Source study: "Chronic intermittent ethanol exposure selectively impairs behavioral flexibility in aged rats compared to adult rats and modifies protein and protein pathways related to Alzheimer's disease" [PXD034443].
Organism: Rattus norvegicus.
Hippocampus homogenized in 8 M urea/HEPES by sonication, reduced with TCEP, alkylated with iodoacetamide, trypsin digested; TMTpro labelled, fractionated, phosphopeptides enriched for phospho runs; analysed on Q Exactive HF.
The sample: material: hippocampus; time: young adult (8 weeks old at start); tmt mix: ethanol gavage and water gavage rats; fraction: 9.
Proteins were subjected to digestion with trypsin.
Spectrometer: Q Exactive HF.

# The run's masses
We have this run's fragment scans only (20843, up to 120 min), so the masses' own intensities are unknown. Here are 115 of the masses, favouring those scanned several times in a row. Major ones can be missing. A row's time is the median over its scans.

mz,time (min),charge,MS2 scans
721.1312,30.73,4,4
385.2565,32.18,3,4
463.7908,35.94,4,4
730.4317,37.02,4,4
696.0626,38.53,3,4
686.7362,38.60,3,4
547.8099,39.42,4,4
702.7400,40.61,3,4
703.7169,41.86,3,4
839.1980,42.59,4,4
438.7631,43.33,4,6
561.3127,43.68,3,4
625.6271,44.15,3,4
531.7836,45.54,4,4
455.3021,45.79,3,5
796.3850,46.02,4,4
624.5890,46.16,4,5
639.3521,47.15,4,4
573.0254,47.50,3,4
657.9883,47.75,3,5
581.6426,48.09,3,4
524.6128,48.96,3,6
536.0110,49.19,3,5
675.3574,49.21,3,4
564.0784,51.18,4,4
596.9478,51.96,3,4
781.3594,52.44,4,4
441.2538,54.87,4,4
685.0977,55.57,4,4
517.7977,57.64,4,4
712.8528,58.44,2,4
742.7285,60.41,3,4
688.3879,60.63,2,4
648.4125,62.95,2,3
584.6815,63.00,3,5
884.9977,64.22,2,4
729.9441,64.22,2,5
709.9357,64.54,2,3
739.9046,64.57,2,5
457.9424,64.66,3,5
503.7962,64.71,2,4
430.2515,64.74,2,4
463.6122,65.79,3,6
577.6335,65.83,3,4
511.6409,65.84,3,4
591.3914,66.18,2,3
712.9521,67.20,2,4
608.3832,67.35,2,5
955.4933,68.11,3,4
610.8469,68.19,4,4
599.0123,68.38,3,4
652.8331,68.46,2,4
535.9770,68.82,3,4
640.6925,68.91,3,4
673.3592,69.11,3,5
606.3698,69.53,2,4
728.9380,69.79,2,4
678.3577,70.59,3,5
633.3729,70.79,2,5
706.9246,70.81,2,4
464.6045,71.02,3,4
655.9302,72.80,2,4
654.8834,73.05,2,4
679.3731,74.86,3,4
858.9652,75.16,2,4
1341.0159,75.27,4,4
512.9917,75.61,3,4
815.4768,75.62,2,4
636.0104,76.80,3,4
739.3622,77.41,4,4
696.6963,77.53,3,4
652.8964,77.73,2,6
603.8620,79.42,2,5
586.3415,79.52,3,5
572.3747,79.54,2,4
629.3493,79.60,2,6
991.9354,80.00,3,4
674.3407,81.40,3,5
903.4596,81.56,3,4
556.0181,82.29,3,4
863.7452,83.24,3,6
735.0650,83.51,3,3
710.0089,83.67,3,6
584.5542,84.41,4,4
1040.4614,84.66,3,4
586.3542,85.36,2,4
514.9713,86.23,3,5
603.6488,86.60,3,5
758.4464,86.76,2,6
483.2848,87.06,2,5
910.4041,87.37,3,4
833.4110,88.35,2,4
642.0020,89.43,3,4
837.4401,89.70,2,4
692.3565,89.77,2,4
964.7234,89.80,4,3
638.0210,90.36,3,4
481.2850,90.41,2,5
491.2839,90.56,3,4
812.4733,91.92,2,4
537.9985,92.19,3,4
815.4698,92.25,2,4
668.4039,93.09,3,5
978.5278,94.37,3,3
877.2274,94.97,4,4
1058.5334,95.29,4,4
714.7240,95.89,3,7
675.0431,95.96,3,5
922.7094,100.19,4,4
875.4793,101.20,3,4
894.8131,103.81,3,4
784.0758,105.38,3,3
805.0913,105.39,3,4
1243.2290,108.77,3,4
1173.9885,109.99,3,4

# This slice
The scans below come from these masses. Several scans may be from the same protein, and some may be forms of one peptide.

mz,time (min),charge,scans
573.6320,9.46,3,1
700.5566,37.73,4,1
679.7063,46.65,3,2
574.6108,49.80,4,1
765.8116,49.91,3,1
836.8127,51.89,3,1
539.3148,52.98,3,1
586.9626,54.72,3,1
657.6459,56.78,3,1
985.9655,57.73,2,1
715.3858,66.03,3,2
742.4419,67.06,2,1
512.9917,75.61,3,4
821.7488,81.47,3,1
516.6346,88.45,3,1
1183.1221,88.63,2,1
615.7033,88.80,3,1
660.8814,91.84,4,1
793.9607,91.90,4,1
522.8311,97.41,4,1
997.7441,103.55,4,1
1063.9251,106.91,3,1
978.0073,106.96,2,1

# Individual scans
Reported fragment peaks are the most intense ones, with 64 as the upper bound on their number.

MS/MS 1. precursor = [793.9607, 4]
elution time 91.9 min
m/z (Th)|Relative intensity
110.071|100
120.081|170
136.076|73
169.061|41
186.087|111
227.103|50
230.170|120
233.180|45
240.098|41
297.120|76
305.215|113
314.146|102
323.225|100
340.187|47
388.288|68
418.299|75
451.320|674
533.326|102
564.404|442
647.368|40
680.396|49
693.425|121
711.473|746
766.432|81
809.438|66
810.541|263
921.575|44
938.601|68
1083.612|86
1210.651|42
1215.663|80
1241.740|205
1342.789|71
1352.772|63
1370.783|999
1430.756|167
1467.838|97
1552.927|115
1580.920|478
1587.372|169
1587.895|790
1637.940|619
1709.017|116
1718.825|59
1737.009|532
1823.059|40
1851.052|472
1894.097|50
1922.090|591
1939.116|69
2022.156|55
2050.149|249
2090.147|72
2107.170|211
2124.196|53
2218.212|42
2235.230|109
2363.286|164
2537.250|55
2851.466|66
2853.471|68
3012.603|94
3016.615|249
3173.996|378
Fragment matches: 1370.783 -> b6 | 711.473 -> y3 | 451.320 -> y1 | 1637.940 -> b9 | 1922.090 -> b12 | 1737.009 -> b10 | 1580.920 -> b8 | 1851.052 -> b11 | 564.404 -> y2 | 810.541 -> y4 | 2050.149 -> b13 | 2107.170 -> b14 | 1241.740 -> b5 | 120.081 -> F immonium | 2363.286 -> b16 | 1709.017 -> a10 | 1552.927 -> a8 | 305.215 -> intact tag | 186.087 -> internal-NA | 2235.230 -> b15 | 533.326 -> b2 | 314.146 -> internal-NAQ | 1467.838 -> b7 | 418.299 -> b1 | 2090.147 -> b14-NH3 | 1342.789 -> a6 | 938.601 -> y5 | 809.438 -> b4 | 1352.772 -> b6-H2O | 2022.156 -> a13 | 227.103 -> internal-EP | 1894.097 -> a12 | 680.396 -> b3 | 340.187 -> internal-EPL | 921.575 -> y5-NH3 | 2218.212 -> b15-NH3 | 1823.059 -> a11
Call: (tmtpro)-IDFEK(tmtpro)EPLGVNAQGQQVFLK(tmtpro)
Est. probability: 99%
Also possible: none
Protein: Cytoplasmic aconitate hydratase (Aco1, Q63270)

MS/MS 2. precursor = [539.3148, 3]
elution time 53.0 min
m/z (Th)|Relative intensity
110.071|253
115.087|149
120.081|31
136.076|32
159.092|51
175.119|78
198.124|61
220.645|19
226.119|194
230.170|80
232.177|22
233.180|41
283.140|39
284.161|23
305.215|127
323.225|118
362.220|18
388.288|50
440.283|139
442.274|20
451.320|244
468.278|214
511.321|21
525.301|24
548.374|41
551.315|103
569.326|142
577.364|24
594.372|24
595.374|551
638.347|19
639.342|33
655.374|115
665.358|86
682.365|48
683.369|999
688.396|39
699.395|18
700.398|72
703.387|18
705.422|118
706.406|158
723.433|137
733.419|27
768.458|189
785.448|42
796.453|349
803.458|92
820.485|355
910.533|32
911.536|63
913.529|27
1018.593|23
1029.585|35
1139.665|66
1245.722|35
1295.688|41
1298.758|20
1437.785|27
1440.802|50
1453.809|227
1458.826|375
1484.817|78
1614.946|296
Fragment matches: 683.369 -> b3 | 595.374 -> y3 | 820.485 -> y5 | 796.453 -> b4 | 451.320 -> y1 | 468.278 -> b1 | 226.119 -> internal-PQ | 768.458 -> a4 | 706.406 -> y4-NH3 | 569.326 -> b2 | 440.283 -> a1 | 723.433 -> y4 | 305.215 -> intact tag | 705.422 -> y4-H2O | 655.374 -> a3 | 551.315 -> b2-H2O | 803.458 -> y5-NH3 | 665.358 -> b3-H2O | 198.124 -> internal-PQ-CO | 283.140 -> internal-PQG | 136.076 -> Y immonium | 577.364 -> y3-H2O | 362.220 -> y4++
Call: (tmtpro)-YTNLPQGSK(tmtpro)
Est. probability: 99%
Also possible: none
Protein: Solute carrier family 12 member 5 (Slc12a5, Q63633)

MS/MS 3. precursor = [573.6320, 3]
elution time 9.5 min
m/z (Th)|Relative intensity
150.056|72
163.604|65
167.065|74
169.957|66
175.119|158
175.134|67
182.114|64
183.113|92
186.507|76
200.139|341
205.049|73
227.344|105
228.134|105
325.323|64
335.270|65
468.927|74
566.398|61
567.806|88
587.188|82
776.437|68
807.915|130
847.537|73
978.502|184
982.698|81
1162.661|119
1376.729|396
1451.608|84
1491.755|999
Fragment matches: nothing assigned
Call: no confident match

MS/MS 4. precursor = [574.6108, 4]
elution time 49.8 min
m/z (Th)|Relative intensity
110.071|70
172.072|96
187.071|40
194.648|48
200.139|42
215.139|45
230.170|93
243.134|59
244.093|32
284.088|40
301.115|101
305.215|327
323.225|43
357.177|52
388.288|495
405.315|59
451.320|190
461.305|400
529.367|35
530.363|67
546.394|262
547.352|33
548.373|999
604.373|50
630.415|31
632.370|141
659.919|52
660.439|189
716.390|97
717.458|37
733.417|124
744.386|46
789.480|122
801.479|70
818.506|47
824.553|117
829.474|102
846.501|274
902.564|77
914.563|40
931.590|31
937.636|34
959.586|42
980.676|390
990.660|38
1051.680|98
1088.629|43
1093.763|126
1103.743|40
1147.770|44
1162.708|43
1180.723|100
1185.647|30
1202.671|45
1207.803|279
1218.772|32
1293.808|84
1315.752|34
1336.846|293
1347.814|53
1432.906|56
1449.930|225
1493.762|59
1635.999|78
Fragment matches: 548.373 -> y2 | 980.676 -> y3 | 305.215 -> intact tag | 1336.846 -> y6 | 1207.803 -> y5 | 846.501 -> b5 | 546.394 -> b2 | 1449.930 -> y7 | 451.320 -> y1 | 660.439 -> b3 | 1093.763 -> y4 | 733.417 -> internal-K(tmtpro)NGE | 789.480 -> internal-ENIK(tmtpro) | 829.474 -> b5-NH3 | 301.115 -> internal-NGE | 172.072 -> internal-NG | 1635.999 -> y9 | 530.363 -> y2-H2O | 243.134 -> internal-EL | 1432.906 -> y7-NH3 | 357.177 -> internal-LEN | 659.919 -> y6-H2O++ | 604.373 -> internal-K(tmtpro)NG | 818.506 -> y9++ | 1202.671 -> b8 | 215.139 -> internal-EL-CO | 1088.629 -> b7 | 959.586 -> b6 | 187.071 -> internal-GE | 717.458 -> b4 | 529.367 -> b2-NH3 | 1315.752 -> b9 | 547.352 -> internal-K(tmtpro)N | 244.093 -> internal-EN | 931.590 -> a6 | 1185.647 -> b8-NH3
Call: LK(tmtpro)NGELENIK(tmtpro)PK(tmtpro)
Est. probability: 99%
Also possible: none
Protein: Platelet-activating factor acetylhydrolase IB subunit alpha2 (Pafah1b2, O35264)

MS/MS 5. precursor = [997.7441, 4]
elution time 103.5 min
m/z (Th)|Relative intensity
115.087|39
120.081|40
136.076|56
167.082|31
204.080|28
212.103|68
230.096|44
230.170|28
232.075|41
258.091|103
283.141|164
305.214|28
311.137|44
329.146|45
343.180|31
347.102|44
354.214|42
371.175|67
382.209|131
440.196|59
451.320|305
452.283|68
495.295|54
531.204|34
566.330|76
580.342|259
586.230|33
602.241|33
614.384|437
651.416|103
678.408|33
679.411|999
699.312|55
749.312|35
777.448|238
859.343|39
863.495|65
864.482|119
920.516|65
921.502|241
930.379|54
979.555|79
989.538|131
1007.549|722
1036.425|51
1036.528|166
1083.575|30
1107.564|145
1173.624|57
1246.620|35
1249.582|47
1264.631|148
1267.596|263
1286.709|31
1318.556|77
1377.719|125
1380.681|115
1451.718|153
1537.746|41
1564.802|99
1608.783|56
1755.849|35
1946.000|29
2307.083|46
Fragment matches: 679.411 -> b3 | 1007.549 -> b7 | 614.384 -> y2 | 451.320 -> y1 | 1267.596 -> y8 | 580.342 -> b2 | 921.502 -> y5 | 777.448 -> y3 | 1036.528 -> y6 | 283.141 -> internal-PNA | 1451.718 -> y10 | 1264.631 -> b9 | 1107.564 -> y7 | 382.209 -> internal-PNAV | 989.538 -> b7-H2O | 1377.719 -> b10 | 864.482 -> y4 | 1380.681 -> y9 | 258.091 -> internal-PC(cam) | 651.416 -> a3 | 1564.802 -> y11 | 979.555 -> a7 | 566.330 -> internal-PNAVIA | 212.103 -> internal-PN | 452.283 -> b1 | 371.175 -> internal-PC(cam)I | 863.495 -> b5 | 920.516 -> b6 | 1608.783 -> b12 | 136.076 -> Y immonium | 495.295 -> internal-PNAVI | 1249.582 -> y8-H2O | 2307.083 -> b19-H2O | 329.146 -> internal-PSGS | 230.096 -> internal-PC(cam)-CO | 347.102 -> internal-C(cam)AD | 232.075 -> internal-C(cam)A | 1537.746 -> b11 | 120.081 -> F immonium | 749.312 -> internal-PC(cam)IC(cam)AF | 1246.620 -> b9-H2O | 1755.849 -> b13 | 531.204 -> internal-PC(cam)IC(cam) | 586.230 -> internal-PSGSPC(cam) | 602.241 -> internal-PC(cam)IC(cam)A | 1946.000 -> y15 | 305.214 -> intact tag | 204.080 -> internal-C(cam)A-CO
Call: (tmtpro)-FQVPSGSPC(cam)IC(cam)AFGTEPNAVIAIC(cam)ADGSYYK(tmtpro)
Est. probability: 99%
Also possible: none
Protein: WD repeat domain phosphoinositide-interacting protein 3 (Wdr45b, Q2MCP5)

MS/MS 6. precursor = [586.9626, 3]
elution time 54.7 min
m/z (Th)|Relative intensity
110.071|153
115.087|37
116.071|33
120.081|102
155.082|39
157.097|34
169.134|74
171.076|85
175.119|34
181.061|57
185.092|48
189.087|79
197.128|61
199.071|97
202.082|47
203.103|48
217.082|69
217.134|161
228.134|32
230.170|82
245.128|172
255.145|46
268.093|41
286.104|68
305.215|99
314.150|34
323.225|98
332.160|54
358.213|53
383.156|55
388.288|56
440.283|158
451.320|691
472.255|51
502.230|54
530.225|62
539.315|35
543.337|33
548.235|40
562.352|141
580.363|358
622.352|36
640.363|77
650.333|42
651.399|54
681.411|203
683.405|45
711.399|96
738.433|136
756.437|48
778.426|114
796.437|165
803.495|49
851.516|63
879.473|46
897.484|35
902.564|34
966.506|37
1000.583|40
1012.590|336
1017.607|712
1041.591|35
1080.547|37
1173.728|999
Fragment matches: 451.320 -> y1 | 580.363 -> y2 | 681.411 -> y3 | 796.437 -> y4 | 562.352 -> y2-H2O | 778.426 -> y4-H2O | 120.081 -> F immonium | 305.215 -> intact tag | 199.071 -> b2-H2O | 189.087 -> a2 | 217.082 -> b2 | 286.104 -> b3-H2O | 530.225 -> b5-H2O | 383.156 -> b4-H2O | 332.160 -> internal-SPF | 358.213 -> internal-PFI | 472.255 -> internal-PFIN | 879.473 -> y5-H2O | 548.235 -> b5 | 1080.547 -> y7-H2O | 966.506 -> y6-H2O | 897.484 -> y5 | 314.150 -> internal-SPF-H2O
Call: ESSPFINSTDTEK(tmtpro)
Est. probability: 99%
Also possible: none
Protein: Solute carrier family 12 member 5 (Slc12a5, Q63633)

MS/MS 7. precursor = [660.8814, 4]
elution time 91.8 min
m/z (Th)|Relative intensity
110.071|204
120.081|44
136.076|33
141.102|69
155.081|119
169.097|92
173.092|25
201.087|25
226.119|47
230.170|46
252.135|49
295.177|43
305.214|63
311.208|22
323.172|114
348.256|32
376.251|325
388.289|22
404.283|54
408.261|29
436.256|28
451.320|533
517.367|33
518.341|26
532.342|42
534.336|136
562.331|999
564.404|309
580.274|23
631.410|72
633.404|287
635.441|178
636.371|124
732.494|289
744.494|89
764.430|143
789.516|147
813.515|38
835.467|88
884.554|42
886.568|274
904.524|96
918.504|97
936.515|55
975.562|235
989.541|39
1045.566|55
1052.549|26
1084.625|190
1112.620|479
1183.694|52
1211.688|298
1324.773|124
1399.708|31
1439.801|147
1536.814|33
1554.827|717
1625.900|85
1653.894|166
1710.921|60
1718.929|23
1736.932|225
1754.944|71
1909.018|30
Fragment matches: 1554.827 -> b11 | 451.320 -> y1 | 1112.620 -> b7 | 564.404 -> y2 | 1211.688 -> b8 | 732.494 -> y4 | 886.568 -> y6 | 975.562 -> b6 | 1736.932 -> b13-H2O | 110.071 -> H immonium | 1084.625 -> a7 | 635.441 -> y3 | 1653.894 -> b12 | 789.516 -> y5 | 1439.801 -> b10 | 1324.773 -> b9 | 155.081 -> internal-PG | 323.172 -> internal-PGPA | 904.524 -> b5 | 169.097 -> internal-PA | 744.494 -> b4 | 1625.900 -> a12 | 631.410 -> b3 | 1754.944 -> b13 | 141.102 -> internal-PA-CO | 305.214 -> intact tag | 404.283 -> b1 | 1183.694 -> y9-H2O | 252.135 -> internal-PGP | 226.119 -> internal-GPA | 1536.814 -> b11-H2O | 517.367 -> b2 | 1909.018 -> b15 | 436.256 -> internal-PGPAI
Call: (tmtpro)-VINIC(cam)AHVLDDVTPGPAIK(tmtpro)
Est. probability: 99%
Also possible: none
Protein: a variant or close relative of Huntingtin (Htt, P51111)

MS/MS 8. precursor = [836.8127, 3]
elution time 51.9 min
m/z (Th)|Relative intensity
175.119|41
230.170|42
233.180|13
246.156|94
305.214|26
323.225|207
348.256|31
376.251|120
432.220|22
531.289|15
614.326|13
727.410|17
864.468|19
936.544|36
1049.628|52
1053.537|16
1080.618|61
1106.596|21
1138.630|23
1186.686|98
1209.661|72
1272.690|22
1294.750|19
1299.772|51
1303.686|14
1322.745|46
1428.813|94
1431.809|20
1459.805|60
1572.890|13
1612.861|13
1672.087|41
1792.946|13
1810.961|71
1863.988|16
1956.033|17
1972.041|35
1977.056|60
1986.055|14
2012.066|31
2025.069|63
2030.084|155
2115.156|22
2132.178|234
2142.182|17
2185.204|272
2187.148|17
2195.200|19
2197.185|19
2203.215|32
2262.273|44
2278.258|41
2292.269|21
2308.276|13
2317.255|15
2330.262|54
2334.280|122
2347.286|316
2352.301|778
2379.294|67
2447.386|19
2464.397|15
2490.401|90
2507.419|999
Fragment matches: nothing assigned
Call: unassigned

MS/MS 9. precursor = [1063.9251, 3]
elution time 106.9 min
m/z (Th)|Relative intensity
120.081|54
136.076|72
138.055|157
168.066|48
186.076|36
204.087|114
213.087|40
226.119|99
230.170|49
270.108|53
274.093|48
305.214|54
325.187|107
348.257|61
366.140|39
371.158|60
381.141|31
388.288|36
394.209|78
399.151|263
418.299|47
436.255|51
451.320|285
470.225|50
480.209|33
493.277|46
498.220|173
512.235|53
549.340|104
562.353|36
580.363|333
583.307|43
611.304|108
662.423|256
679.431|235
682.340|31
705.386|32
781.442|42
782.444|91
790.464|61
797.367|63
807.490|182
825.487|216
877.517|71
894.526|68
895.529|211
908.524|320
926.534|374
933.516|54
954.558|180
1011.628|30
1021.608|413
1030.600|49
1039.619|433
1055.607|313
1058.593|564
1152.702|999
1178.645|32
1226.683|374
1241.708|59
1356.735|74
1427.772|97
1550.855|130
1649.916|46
Fragment matches: 1152.702 -> b7 | 1039.619 -> b6 | 1021.608 -> b6-H2O | 926.534 -> b5 | 580.363 -> y2 | 908.524 -> b5-H2O | 1055.607 -> y6 | 451.320 -> y1 | 399.151 -> internal-PDGE | 662.423 -> b3 | 679.431 -> y3 | 825.487 -> b4 | 807.490 -> y4 | 954.558 -> y5 | 498.220 -> internal-PDGEV | 1550.855 -> b11 | 611.304 -> internal-PDGEVI | 549.340 -> b2 | 1427.772 -> y10 | 1356.735 -> y9 | 136.076 -> Y immonium | 790.464 -> y4-NH3 | 1241.708 -> y8 | 305.214 -> intact tag | 120.081 -> F immonium | 270.108 -> internal-PDG | 436.255 -> b1 | 1649.916 -> b12 | 213.087 -> internal-PD | 562.353 -> y2-H2O | 705.386 -> y10-H2O++ | 1011.628 -> a6
Call: (tmtpro)-MLIYTILPDGEVIADSVTFQVEK(tmtpro)
Est. probability: 99%
Also possible: none
Protein: Murinoglobulin-1 (Mug1, Q03626)

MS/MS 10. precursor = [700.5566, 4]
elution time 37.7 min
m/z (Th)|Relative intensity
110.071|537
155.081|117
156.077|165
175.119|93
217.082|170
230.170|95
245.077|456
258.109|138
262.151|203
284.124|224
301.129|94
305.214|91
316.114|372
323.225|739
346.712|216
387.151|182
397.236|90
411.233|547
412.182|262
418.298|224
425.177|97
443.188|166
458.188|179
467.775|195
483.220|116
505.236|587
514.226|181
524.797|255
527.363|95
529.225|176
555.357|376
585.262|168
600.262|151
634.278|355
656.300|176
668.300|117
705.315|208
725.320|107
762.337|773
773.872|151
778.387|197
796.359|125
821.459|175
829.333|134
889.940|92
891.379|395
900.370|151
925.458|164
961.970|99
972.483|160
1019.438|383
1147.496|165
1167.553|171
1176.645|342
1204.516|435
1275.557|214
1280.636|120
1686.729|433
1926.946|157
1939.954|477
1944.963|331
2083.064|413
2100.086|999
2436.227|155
Fragment matches: 762.337 -> y8 | 505.236 -> y5 | 245.077 -> b2 | 1204.516 -> y14 | 1686.729 -> y19 | 891.379 -> y9 | 1019.438 -> y11 | 316.114 -> b3 | 634.278 -> y6 | 412.182 -> internal-PGEQ | 284.124 -> internal-PGE | 1275.557 -> y15 | 705.315 -> y7 | 262.151 -> y2 | 387.151 -> b4 | 458.188 -> b5 | 529.225 -> b6 | 217.082 -> a2 | 1147.496 -> y13 | 900.370 -> b11 | 600.262 -> b7 | 258.109 -> internal-DAA | 829.333 -> b10 | 483.220 -> internal-PGEQA | 175.119 -> y1
Call: DEAAAAAGGDAAAAPGEQAGGAGAEGAEGGESR
Est. probability: 99%
Also possible: none
Protein: Myristoylated alanine-rich C-kinase substrate (Marcks, P30009)

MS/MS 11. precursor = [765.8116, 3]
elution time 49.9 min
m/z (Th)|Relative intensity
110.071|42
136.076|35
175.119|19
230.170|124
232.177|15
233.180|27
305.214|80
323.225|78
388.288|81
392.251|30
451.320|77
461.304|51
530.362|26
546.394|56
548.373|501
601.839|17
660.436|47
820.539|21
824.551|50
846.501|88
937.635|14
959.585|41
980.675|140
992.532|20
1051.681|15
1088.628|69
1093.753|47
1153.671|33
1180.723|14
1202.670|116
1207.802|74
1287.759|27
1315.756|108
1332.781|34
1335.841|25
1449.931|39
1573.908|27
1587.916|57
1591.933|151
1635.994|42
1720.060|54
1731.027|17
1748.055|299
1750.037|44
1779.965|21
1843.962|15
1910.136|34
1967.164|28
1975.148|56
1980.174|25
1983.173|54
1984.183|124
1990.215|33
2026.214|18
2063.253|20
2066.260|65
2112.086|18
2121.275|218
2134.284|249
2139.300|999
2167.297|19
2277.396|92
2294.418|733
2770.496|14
Same neutral mass as scan 4, in a different charge state and at about the same time. Shared peaks include scan 4's b9, y1, y2, y3, y4, y5, y7 and y9.
Fragment matches: 548.373 -> y2 | 1748.055 -> b10 | 980.675 -> y3 | 1202.670 -> b8 | 1315.756 -> b9 | 846.501 -> b5 | 305.214 -> intact tag | 451.320 -> y1 | 1207.802 -> y5 | 1088.628 -> b7 | 546.394 -> b2 | 1720.060 -> a10 | 1093.753 -> y4 | 660.436 -> b3 | 1750.037 -> y10 | 1635.994 -> y9 | 959.585 -> b6 | 1449.931 -> y7 | 1287.759 -> a9 | 530.362 -> y2-H2O | 1731.027 -> b10-NH3 | 601.839 -> b8++
Call: LK(tmtpro)NGELENIK(tmtpro)PK(tmtpro)
Est. probability: 99%
Also possible: none
Protein: Platelet-activating factor acetylhydrolase IB subunit alpha2 (Pafah1b2, O35264)

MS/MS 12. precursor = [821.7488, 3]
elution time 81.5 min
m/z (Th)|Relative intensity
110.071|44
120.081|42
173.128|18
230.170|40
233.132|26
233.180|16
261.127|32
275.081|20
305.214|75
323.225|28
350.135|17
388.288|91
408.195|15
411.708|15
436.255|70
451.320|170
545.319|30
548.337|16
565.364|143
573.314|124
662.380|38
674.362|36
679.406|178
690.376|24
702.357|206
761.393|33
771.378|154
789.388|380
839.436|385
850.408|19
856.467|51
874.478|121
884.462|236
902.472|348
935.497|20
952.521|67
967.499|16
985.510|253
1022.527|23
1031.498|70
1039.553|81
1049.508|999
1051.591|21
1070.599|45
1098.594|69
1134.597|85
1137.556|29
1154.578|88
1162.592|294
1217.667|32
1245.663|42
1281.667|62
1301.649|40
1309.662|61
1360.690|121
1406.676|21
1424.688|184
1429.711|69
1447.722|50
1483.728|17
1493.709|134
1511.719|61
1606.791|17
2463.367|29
Fragment matches: 1049.508 -> b6 | 839.436 -> y4 | 789.388 -> b4 | 902.472 -> b5 | 1162.592 -> b7 | 985.510 -> b6-CH4SO | 884.462 -> b5-H2O | 702.357 -> b3 | 1424.688 -> b9 | 679.406 -> y3 | 451.320 -> y1 | 771.378 -> b4-H2O | 565.364 -> y2 | 1493.709 -> b10-H2O | 573.314 -> b2 | 874.478 -> a5 | 1360.690 -> b9-CH4SO | 1154.578 -> y7 | 1134.597 -> a7 | 1039.553 -> y6 | 305.214 -> intact tag | 436.255 -> b1 | 1031.498 -> b6-H2O | 1098.594 -> b7-CH4SO | 952.521 -> y5 | 1281.667 -> a8 | 1309.662 -> b8 | 1511.719 -> b10 | 1447.722 -> b10-CH4SO | 110.071 -> H immonium | 1245.663 -> b8-CH4SO | 120.081 -> F immonium | 1301.649 -> y8 | 662.380 -> y3-NH3 | 674.362 -> a3 | 761.393 -> a4 | 261.127 -> internal-LM(ox) | 545.319 -> a2 | 1137.556 -> y7-NH3 | 233.132 -> internal-LM(ox)-CO | 1022.527 -> y6-NH3 | 1406.676 -> b9-H2O | 935.497 -> y5-NH3 | 275.081 -> internal-C(cam)N | 1483.728 -> a10 | 1606.791 -> b11-H2O | 350.135 -> internal-FDS | 548.337 -> y2-NH3 | 411.708 -> y4-NH3++ | 408.195 -> internal-M(ox)LF
Call: (tmtpro)-MHESLM(ox)LFDSIC(cam)NNK(tmtpro)
Est. probability: 99%
Also possible: none
Protein: Guanine nucleotide-binding protein G(o) subunit alpha (Gnao1, P59215)

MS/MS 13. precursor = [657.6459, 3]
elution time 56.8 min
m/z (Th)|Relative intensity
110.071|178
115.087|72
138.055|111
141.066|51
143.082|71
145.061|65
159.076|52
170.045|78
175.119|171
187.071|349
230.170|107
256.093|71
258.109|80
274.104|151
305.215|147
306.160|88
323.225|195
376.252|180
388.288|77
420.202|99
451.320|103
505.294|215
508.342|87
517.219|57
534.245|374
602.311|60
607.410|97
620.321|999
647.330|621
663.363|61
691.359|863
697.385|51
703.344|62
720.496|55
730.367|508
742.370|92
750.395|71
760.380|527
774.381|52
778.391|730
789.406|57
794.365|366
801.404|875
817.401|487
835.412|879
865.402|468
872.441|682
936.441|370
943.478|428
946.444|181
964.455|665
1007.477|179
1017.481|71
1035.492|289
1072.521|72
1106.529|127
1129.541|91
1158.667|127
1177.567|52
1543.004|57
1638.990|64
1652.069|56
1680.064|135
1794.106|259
Fragment matches: 620.321 -> b3 | 835.412 -> b6 | 801.404 -> y7-CH4SO | 691.359 -> b4 | 778.391 -> b5 | 872.441 -> y8-CH4SO | 964.455 -> b7 | 647.330 -> y5 | 760.380 -> b5-H2O | 730.367 -> y6-CH4SO | 817.401 -> b6-H2O | 865.402 -> y7 | 943.478 -> y9-CH4SO | 534.245 -> y4 | 936.441 -> y8 | 794.365 -> y6 | 187.071 -> internal-DA | 1035.492 -> b8 | 505.294 -> b2 | 946.444 -> b7-H2O | 376.252 -> b1 | 1007.477 -> y9 | 175.119 -> y1 | 274.104 -> internal-DAS | 305.215 -> intact tag | 1106.529 -> b9 | 420.202 -> y3 | 1129.541 -> y11-CH4SO | 306.160 -> y2 | 258.109 -> internal-GEA | 115.087 -> internal-AA-CO | 1072.521 -> y10-CH4SO | 143.082 -> internal-AA | 256.093 -> internal-DAS-H2O | 1017.481 -> b8-H2O | 750.395 -> a5 | 145.061 -> internal-SG | 663.363 -> a4 | 602.311 -> b3-H2O | 517.219 -> y4-NH3 | 1177.567 -> b10 | 159.076 -> internal-AS | 141.066 -> internal-AS-H2O
Call: (tmtpro)-AEDASGEAAAM(ox)LNNMR
Est. probability: 99%
Also possible: none
Protein: Solute carrier family 12 member 5 (Slc12a5, Q63633)

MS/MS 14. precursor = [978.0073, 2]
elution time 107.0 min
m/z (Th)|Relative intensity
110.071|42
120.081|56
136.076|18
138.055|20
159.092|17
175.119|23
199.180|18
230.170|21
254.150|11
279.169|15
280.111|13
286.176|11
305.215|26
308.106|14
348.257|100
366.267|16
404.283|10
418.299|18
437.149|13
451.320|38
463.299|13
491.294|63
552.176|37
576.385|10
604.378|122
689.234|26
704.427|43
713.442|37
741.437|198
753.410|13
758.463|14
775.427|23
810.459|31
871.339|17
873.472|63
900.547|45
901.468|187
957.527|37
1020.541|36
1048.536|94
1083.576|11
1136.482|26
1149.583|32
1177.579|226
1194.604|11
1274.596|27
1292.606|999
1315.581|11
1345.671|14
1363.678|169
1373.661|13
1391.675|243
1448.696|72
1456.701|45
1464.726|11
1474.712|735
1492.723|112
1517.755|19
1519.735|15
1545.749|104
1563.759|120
Fragment matches: 1292.606 -> b7 | 1474.712 -> b9-H2O | 1391.675 -> b8 | 1177.579 -> b6 | 741.437 -> b3 | 901.468 -> b4 | 1363.678 -> a8 | 604.378 -> b2 | 1563.759 -> b10 | 1492.723 -> b9 | 1545.749 -> b10-H2O | 1048.536 -> b5 | 873.472 -> a4 | 491.294 -> b1 | 120.081 -> F immonium | 110.071 -> H immonium | 552.176 -> internal-C(cam)FED | 713.442 -> a3 | 1020.541 -> a5 | 1149.583 -> a6 | 1274.596 -> b7-H2O | 305.215 -> intact tag | 159.092 -> W immonium | 279.169 -> y2 | 308.106 -> internal-C(cam)F | 437.149 -> internal-C(cam)FE | 280.111 -> internal-C(cam)F-CO | 1373.661 -> b8-H2O | 286.176 -> internal-TAI | 1464.726 -> y12 | 576.385 -> a2
Call: (tmtpro)-WIHC(cam)FEDVTAIIF
Est. probability: 99%
Also possible: none
Protein: Guanine nucleotide-binding protein G(o) subunit alpha (Gnao1, P59215)

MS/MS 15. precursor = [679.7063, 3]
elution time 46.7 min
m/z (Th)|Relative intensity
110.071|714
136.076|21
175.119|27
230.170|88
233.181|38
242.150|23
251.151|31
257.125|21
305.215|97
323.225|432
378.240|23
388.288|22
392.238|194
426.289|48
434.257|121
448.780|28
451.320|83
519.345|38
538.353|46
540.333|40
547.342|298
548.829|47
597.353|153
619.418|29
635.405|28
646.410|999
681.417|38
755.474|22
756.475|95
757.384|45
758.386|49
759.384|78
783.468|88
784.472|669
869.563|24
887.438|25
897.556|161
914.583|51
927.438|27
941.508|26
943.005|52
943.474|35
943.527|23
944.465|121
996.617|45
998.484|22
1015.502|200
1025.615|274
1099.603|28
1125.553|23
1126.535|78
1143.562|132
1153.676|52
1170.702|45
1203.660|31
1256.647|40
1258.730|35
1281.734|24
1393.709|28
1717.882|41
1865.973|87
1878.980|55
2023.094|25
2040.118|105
Fragment matches: nothing assigned
Call: unidentified

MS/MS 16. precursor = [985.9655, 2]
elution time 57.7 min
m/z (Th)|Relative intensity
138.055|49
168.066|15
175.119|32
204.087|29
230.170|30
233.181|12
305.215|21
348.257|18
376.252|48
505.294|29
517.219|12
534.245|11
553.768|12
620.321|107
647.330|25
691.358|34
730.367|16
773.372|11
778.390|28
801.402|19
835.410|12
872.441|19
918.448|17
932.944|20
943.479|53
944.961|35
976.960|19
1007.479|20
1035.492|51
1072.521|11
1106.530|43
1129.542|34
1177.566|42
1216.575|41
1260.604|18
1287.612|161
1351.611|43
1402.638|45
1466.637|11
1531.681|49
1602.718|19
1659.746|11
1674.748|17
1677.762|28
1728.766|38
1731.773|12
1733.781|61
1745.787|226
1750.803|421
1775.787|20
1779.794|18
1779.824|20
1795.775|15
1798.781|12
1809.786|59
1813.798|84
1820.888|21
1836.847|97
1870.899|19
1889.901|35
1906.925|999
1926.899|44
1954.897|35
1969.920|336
The same neutral mass as scan 13, in a different charge state. Recurring here: that scan's b6, b8, b9, b10, y1, y4, y5 and y9.
Fragment matches: 1287.612 -> y13-CH4SO | 620.321 -> b3 | 943.479 -> y9-CH4SO | 1035.492 -> b8 | 1531.681 -> y15-CH4SO | 376.252 -> b1 | 1402.638 -> y14-CH4SO | 1106.530 -> b9 | 1351.611 -> y13 | 1177.566 -> b10 | 1216.575 -> y12-CH4SO | 691.358 -> b4 | 1129.542 -> y11-CH4SO | 175.119 -> y1 | 505.294 -> b2 | 778.390 -> b5 | 647.330 -> y5 | 305.215 -> intact tag | 1007.479 -> y9 | 801.402 -> y7-CH4SO | 976.960 -> p-H2O++ | 872.441 -> y8-CH4SO | 348.257 -> a1 | 1779.794 -> b15-NH3 | 1260.604 -> b11-CH4SO | 730.367 -> y6-CH4SO | 517.219 -> y4-NH3 | 835.410 -> b6 | 1466.637 -> y14 | 534.245 -> y4 | 1072.521 -> y10-CH4SO
Call: (tmtpro)-AEDASGEAAAM(ox)LNNMR
Est. probability: 99%
Also possible: none
Protein: Solute carrier family 12 member 5 (Slc12a5, Q63633)

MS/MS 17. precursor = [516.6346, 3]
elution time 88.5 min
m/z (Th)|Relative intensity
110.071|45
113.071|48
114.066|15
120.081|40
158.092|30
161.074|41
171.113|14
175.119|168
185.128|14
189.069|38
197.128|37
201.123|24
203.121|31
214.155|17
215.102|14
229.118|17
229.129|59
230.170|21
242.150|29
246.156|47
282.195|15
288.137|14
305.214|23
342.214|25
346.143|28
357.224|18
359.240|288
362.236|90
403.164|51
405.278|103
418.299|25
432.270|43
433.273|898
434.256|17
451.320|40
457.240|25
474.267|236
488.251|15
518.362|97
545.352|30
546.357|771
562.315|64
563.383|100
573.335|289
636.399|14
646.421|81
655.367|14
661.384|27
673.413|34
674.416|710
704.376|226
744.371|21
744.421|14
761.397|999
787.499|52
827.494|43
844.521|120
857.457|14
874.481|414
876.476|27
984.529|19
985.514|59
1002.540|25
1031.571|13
Fragment matches: 761.397 -> y7 | 433.273 -> b2 | 546.357 -> b3 | 674.416 -> b4 | 874.481 -> y8 | 573.335 -> y5 | 359.240 -> y3 | 474.267 -> y4 | 704.376 -> y6 | 175.119 -> y1 | 844.521 -> b6 | 405.278 -> a2 | 518.362 -> a3 | 362.236 -> b1 | 646.421 -> a4 | 229.129 -> y2-NH3 | 985.514 -> y9-NH3 | 787.499 -> b5 | 403.164 -> internal-GMVD | 246.156 -> y2 | 827.494 -> b6-NH3 | 161.074 -> internal-GM-CO | 189.069 -> internal-GM | 158.092 -> y1-NH3 | 242.150 -> internal-LQ | 346.143 -> internal-MVD | 457.240 -> y4-NH3 | 342.214 -> y3-NH3 | 1002.540 -> y9 | 201.123 -> internal-DI-CO | 305.214 -> intact tag | 744.371 -> y7-NH3 | 984.529 -> y9-H2O | 229.118 -> internal-DI | 214.155 -> internal-LQ-CO | 857.457 -> y8-NH3 | 185.128 -> internal-AL | 215.102 -> internal-VD | 288.137 -> internal-GMV | 171.113 -> internal-LG
Call: (tmtpro)-GALQLGMVDIAR
Est. probability: 99%
Also possible: none
Protein: HECT domain E3 ubiquitin protein ligase 4 (Hectd4, A0A8I5ZZM0)

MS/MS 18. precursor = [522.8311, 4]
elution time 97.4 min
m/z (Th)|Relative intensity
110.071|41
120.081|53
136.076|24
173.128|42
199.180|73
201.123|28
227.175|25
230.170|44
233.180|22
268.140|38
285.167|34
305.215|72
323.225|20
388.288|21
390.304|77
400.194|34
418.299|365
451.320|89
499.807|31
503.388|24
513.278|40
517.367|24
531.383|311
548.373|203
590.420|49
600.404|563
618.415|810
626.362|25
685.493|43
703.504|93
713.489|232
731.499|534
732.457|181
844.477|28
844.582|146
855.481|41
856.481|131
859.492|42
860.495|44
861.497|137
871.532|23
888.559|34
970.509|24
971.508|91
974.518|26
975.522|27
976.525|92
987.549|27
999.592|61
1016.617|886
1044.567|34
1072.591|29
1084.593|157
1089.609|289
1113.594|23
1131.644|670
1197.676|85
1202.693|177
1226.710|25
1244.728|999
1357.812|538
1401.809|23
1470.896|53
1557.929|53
Fragment matches: 1244.728 -> y8 | 1016.617 -> y6 | 618.415 -> b3 | 1131.644 -> y7 | 600.404 -> b3-H2O | 1357.812 -> y9 | 731.499 -> b4 | 418.299 -> b1 | 531.383 -> b2 | 713.489 -> b4-H2O | 548.373 -> y2 | 732.457 -> y4 | 844.582 -> b5 | 703.504 -> a4 | 451.320 -> y1 | 390.304 -> a1 | 199.180 -> internal-LL-CO | 305.215 -> intact tag | 999.592 -> y6-NH3 | 1470.896 -> y10 | 1557.929 -> y11 | 590.420 -> a3 | 173.128 -> internal-LS-CO | 513.278 -> internal-LDQR | 285.167 -> internal-QR | 888.559 -> y5 | 400.194 -> internal-DQR | 499.807 -> y6-H2O++ | 201.123 -> internal-LS | 1226.710 -> y8-H2O | 227.175 -> internal-LL | 503.388 -> a2 | 871.532 -> y5-NH3
Call: (tmtpro)-LLSLLLDQRPSPK(tmtpro)
Est. probability: 99%
Also possible: none
Protein: HECT domain E3 ubiquitin protein ligase 4 (Hectd4, A0A8I5ZZM0)

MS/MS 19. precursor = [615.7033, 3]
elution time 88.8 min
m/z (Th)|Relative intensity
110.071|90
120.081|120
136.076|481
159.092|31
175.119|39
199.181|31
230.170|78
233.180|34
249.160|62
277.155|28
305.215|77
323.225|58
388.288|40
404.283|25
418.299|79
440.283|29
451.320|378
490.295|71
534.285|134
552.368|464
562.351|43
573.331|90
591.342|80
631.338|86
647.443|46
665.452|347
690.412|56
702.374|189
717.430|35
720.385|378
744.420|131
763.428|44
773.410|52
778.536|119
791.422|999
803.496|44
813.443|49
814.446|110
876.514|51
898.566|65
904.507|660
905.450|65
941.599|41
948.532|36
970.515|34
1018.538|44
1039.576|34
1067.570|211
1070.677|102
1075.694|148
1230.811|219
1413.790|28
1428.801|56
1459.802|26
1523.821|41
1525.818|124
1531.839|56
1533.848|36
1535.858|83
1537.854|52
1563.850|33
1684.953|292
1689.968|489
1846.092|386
Fragment matches: 791.422 -> b5 | 904.507 -> b6 | 136.076 -> Y immonium | 552.368 -> y2 | 451.320 -> y1 | 720.385 -> b4 | 665.452 -> y3 | 1067.570 -> b7 | 702.374 -> b4-H2O | 778.536 -> y4 | 573.331 -> b3-H2O | 591.342 -> b3 | 305.215 -> intact tag | 490.295 -> b2 | 249.160 -> internal-LY-CO | 773.410 -> b5-H2O | 876.514 -> a6 | 647.443 -> y3-H2O | 763.428 -> a5 | 941.599 -> y5 | 1039.576 -> a7 | 277.155 -> internal-LY
Call: (tmtpro)-GQTEALYILTK(tmtpro)
Est. probability: 99%
Also possible: none
Protein: BBSome complex member BBS5 (Bbs5, A0ABK0L514)

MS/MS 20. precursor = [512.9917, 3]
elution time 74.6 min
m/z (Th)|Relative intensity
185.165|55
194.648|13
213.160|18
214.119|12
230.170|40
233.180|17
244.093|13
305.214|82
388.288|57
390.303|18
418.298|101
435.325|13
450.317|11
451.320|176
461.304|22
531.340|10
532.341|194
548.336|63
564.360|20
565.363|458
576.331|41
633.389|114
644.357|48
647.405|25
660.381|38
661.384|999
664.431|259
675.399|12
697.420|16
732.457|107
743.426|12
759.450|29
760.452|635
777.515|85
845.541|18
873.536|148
Fragment matches: 661.384 -> b3 | 760.452 -> b4 | 565.363 -> y2 | 664.431 -> y3 | 532.341 -> b2 | 451.320 -> y1 | 873.536 -> b5 | 633.389 -> a3 | 732.457 -> a4 | 418.298 -> b1 | 777.515 -> y4 | 305.214 -> intact tag | 548.336 -> y2-NH3 | 185.165 -> internal-VI-CO | 644.357 -> b3-NH3 | 647.405 -> y3-NH3 | 390.303 -> a1 | 213.160 -> internal-VI | 845.541 -> a5 | 244.093 -> internal-NE | 214.119 -> internal-VN | 743.426 -> b4-NH3
Call: (tmtpro)-LNEVIVNK(tmtpro)
Est. probability: 99%
Also possible: none
Protein: Solute carrier family 12 member 5 (Slc12a5, Q63633)

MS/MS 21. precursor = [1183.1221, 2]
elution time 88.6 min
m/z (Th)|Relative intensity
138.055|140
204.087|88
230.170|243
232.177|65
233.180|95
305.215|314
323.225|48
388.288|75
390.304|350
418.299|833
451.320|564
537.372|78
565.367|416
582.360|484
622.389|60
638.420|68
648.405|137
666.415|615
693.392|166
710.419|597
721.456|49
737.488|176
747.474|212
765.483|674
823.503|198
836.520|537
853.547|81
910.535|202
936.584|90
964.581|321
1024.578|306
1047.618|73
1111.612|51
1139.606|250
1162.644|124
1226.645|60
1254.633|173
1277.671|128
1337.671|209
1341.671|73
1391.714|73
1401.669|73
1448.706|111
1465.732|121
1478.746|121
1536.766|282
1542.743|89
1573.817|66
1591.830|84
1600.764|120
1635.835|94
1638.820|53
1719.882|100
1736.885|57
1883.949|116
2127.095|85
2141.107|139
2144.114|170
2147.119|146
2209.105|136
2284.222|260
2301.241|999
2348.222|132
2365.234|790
Fragment matches: 418.299 -> b1 | 2365.234 -> p | 765.483 -> b4 | 666.415 -> b3 | 710.419 -> y3 | 451.320 -> y1 | 836.520 -> b5 | 582.360 -> y2 | 565.367 -> b2 | 390.304 -> a1 | 964.581 -> b6 | 305.215 -> intact tag | 1024.578 -> y6 | 1536.766 -> y11-CH4SO | 1139.606 -> y7 | 747.474 -> b4-H2O | 1337.671 -> y9-CH4SO | 910.535 -> y5 | 823.503 -> y4 | 737.488 -> a4 | 1254.633 -> y8 | 693.392 -> y3-NH3 | 648.405 -> b3-H2O | 1277.671 -> b9-CH4SO | 1162.644 -> b8-CH4SO | 1478.746 -> b11-CH4SO | 1465.732 -> y10-CH4SO | 1600.764 -> y11 | 1883.949 -> y14-CH4SO | 1719.882 -> b13-CH4SO | 1635.835 -> y12-CH4SO | 936.584 -> a6 | 1542.743 -> b11 | 1591.830 -> b12-CH4SO | 537.372 -> a2 | 1391.714 -> b10-CH4SO | 1047.618 -> b7-CH4SO | 1401.669 -> y9 | 1341.671 -> b9 | 638.420 -> a3 | 1226.645 -> b8 | 1736.885 -> y13-CH4SO | 1111.612 -> b7
Call: (tmtpro)-IFTVAQM(ox)DDNSIQMK(tmtpro)
Est. probability: 99%
Also possible: none
Protein: Solute carrier family 12 member 5 (Slc12a5, Q63633) (or a close relative)

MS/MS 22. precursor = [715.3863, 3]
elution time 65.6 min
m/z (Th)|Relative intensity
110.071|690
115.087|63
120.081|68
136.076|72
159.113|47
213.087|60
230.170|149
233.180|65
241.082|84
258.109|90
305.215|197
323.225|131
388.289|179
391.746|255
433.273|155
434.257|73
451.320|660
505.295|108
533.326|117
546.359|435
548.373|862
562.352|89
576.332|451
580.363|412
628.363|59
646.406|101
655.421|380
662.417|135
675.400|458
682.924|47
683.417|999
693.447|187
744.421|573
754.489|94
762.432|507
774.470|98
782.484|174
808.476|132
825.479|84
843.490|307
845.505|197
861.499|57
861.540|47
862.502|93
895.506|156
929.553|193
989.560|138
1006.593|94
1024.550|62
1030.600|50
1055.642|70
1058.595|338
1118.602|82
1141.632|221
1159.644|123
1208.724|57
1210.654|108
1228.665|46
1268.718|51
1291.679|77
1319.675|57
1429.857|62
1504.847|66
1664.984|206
Fragment matches: 683.417 -> b3 | 548.373 -> y2 | 110.071 -> H immonium | 451.320 -> y1 | 546.359 -> b2 | 655.421 -> a3 | 1058.595 -> b6 | 391.746 -> b4++ | 1141.632 -> b7-H2O | 305.215 -> intact tag | 929.553 -> b5 | 782.484 -> b4 | 433.273 -> b1 | 662.417 -> y3 | 1159.644 -> b7 | 754.489 -> a4 | 825.479 -> y4 | 1291.679 -> a8 | 136.076 -> Y immonium | 120.081 -> F immonium | 1319.675 -> b8 | 1030.600 -> a6
Call: (tmtpro)-QLHVFETC(cam)YNPK(tmtpro)
Est. probability: 99%
Also possible: none
Protein: WD repeat domain phosphoinositide-interacting protein 3 (Wdr45b, Q2MCP5)

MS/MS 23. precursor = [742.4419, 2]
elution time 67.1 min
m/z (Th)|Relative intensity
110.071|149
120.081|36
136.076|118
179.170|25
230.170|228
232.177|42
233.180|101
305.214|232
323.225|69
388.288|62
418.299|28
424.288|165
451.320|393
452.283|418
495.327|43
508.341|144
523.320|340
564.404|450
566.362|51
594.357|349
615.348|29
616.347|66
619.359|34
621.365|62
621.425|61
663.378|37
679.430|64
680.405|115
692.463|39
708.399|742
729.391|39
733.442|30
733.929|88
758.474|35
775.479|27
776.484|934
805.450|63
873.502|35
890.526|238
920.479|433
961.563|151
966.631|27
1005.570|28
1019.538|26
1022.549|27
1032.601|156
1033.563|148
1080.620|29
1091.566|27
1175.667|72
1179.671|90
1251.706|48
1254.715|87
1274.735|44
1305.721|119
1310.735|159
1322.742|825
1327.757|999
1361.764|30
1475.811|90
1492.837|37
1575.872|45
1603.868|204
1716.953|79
Fragment matches: 776.484 -> y4 | 708.399 -> b4 | 564.404 -> y2 | 920.479 -> b6 | 452.283 -> b1 | 451.320 -> y1 | 594.357 -> b3 | 523.320 -> b2 | 890.526 -> y5 | 305.214 -> intact tag | 424.288 -> a1 | 1032.601 -> y7 | 961.563 -> y6 | 1033.563 -> b7 | 680.405 -> a4 | 733.929 -> p-NH3++ | 679.430 -> y3 | 805.450 -> b5 | 566.362 -> a3 | 495.327 -> a2 | 120.081 -> F immonium | 758.474 -> y4-H2O | 873.502 -> y5-NH3 | 733.442 -> p-H2O++ | 1005.570 -> a7
Call: (tmtpro)-FAANPDLK(tmtpro)
Est. probability: 99%
Also possible: none
Protein: ADP-dependent glucokinase (Adpgk, G3V784)

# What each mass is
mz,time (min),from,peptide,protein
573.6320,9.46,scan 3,unassigned,-
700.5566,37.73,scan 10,DEAAAAAGGDAAAAPGEQAGGAGAEGAEGGESR,Marcks
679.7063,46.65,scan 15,unassigned,-
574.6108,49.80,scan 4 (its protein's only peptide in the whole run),LK(tmtpro)NGELENIK(tmtpro)PK(tmtpro),Pafah1b2 (rests on one peptide)
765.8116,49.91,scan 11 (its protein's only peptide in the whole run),LK(tmtpro)NGELENIK(tmtpro)PK(tmtpro),Pafah1b2 (rests on one peptide)
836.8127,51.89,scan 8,unassigned,-
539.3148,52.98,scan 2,(tmtpro)-YTNLPQGSK(tmtpro),Slc12a5
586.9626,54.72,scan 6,ESSPFINSTDTEK(tmtpro),Slc12a5
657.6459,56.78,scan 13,(tmtpro)-AEDASGEAAAM(ox)LNNMR,Slc12a5
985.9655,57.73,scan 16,(tmtpro)-AEDASGEAAAM(ox)LNNMR,Slc12a5
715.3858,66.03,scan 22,(tmtpro)-QLHVFETC(cam)YNPK(tmtpro),Wdr45b
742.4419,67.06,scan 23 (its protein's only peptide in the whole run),(tmtpro)-FAANPDLK(tmtpro),Adpgk (rests on one peptide)
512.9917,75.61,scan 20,(tmtpro)-LNEVIVNK(tmtpro),Slc12a5
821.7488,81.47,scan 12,(tmtpro)-MHESLM(ox)LFDSIC(cam)NNK(tmtpro),Gnao1
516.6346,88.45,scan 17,(tmtpro)-GALQLGMVDIAR,Hectd4
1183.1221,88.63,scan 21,(tmtpro)-IFTVAQM(ox)DDNSIQMK(tmtpro),Slc12a5 (or a close relative)
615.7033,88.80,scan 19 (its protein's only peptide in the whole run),(tmtpro)-GQTEALYILTK(tmtpro),Bbs5 (rests on one peptide)
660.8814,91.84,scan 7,(tmtpro)-VINIC(cam)AHVLDDVTPGPAIK(tmtpro),a variant or close relative of Htt
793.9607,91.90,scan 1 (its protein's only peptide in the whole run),(tmtpro)-IDFEK(tmtpro)EPLGVNAQGQQVFLK(tmtpro),Aco1 (rests on one peptide)
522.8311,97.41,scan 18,(tmtpro)-LLSLLLDQRPSPK(tmtpro),Hectd4
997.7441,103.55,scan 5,(tmtpro)-FQVPSGSPC(cam)IC(cam)AFGTEPNAVIAIC(cam)ADGSYYK(tmtpro),Wdr45b
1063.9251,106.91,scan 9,(tmtpro)-MLIYTILPDGEVIADSVTFQVEK(tmtpro),Mug1
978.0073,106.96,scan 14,(tmtpro)-WIHC(cam)FEDVTAIIF,Gnao1

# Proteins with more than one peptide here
- Scans 2, 6, 13, 16, 20 and 21: 5 peptides of Solute carrier family 12 member 5 (Slc12a5, Q63633). These scans cover residues 47-59, 91-99, 239-254, 881-895 and 1079-1086 of its 1139 residues. 1 of the peptides could also come from a close relative.
- Scans 5 and 22: 2 peptides of WD repeat domain phosphoinositide-interacting protein 3 (Wdr45b, Q2MCP5). These scans cover residues 131-142 and 289-319 of its 344 residues.
- Scans 12 and 14: 2 peptides of Guanine nucleotide-binding protein G(o) subunit alpha (Gnao1, P59215). These scans cover residues 212-224 and 244-258 of its 354 residues.
- Scans 17 and 18: 2 peptides of HECT domain E3 ubiquitin protein ligase 4 (Hectd4, A0A8I5ZZM0). These scans cover residues 1921-1933 and 2795-2806 of its 4506 residues.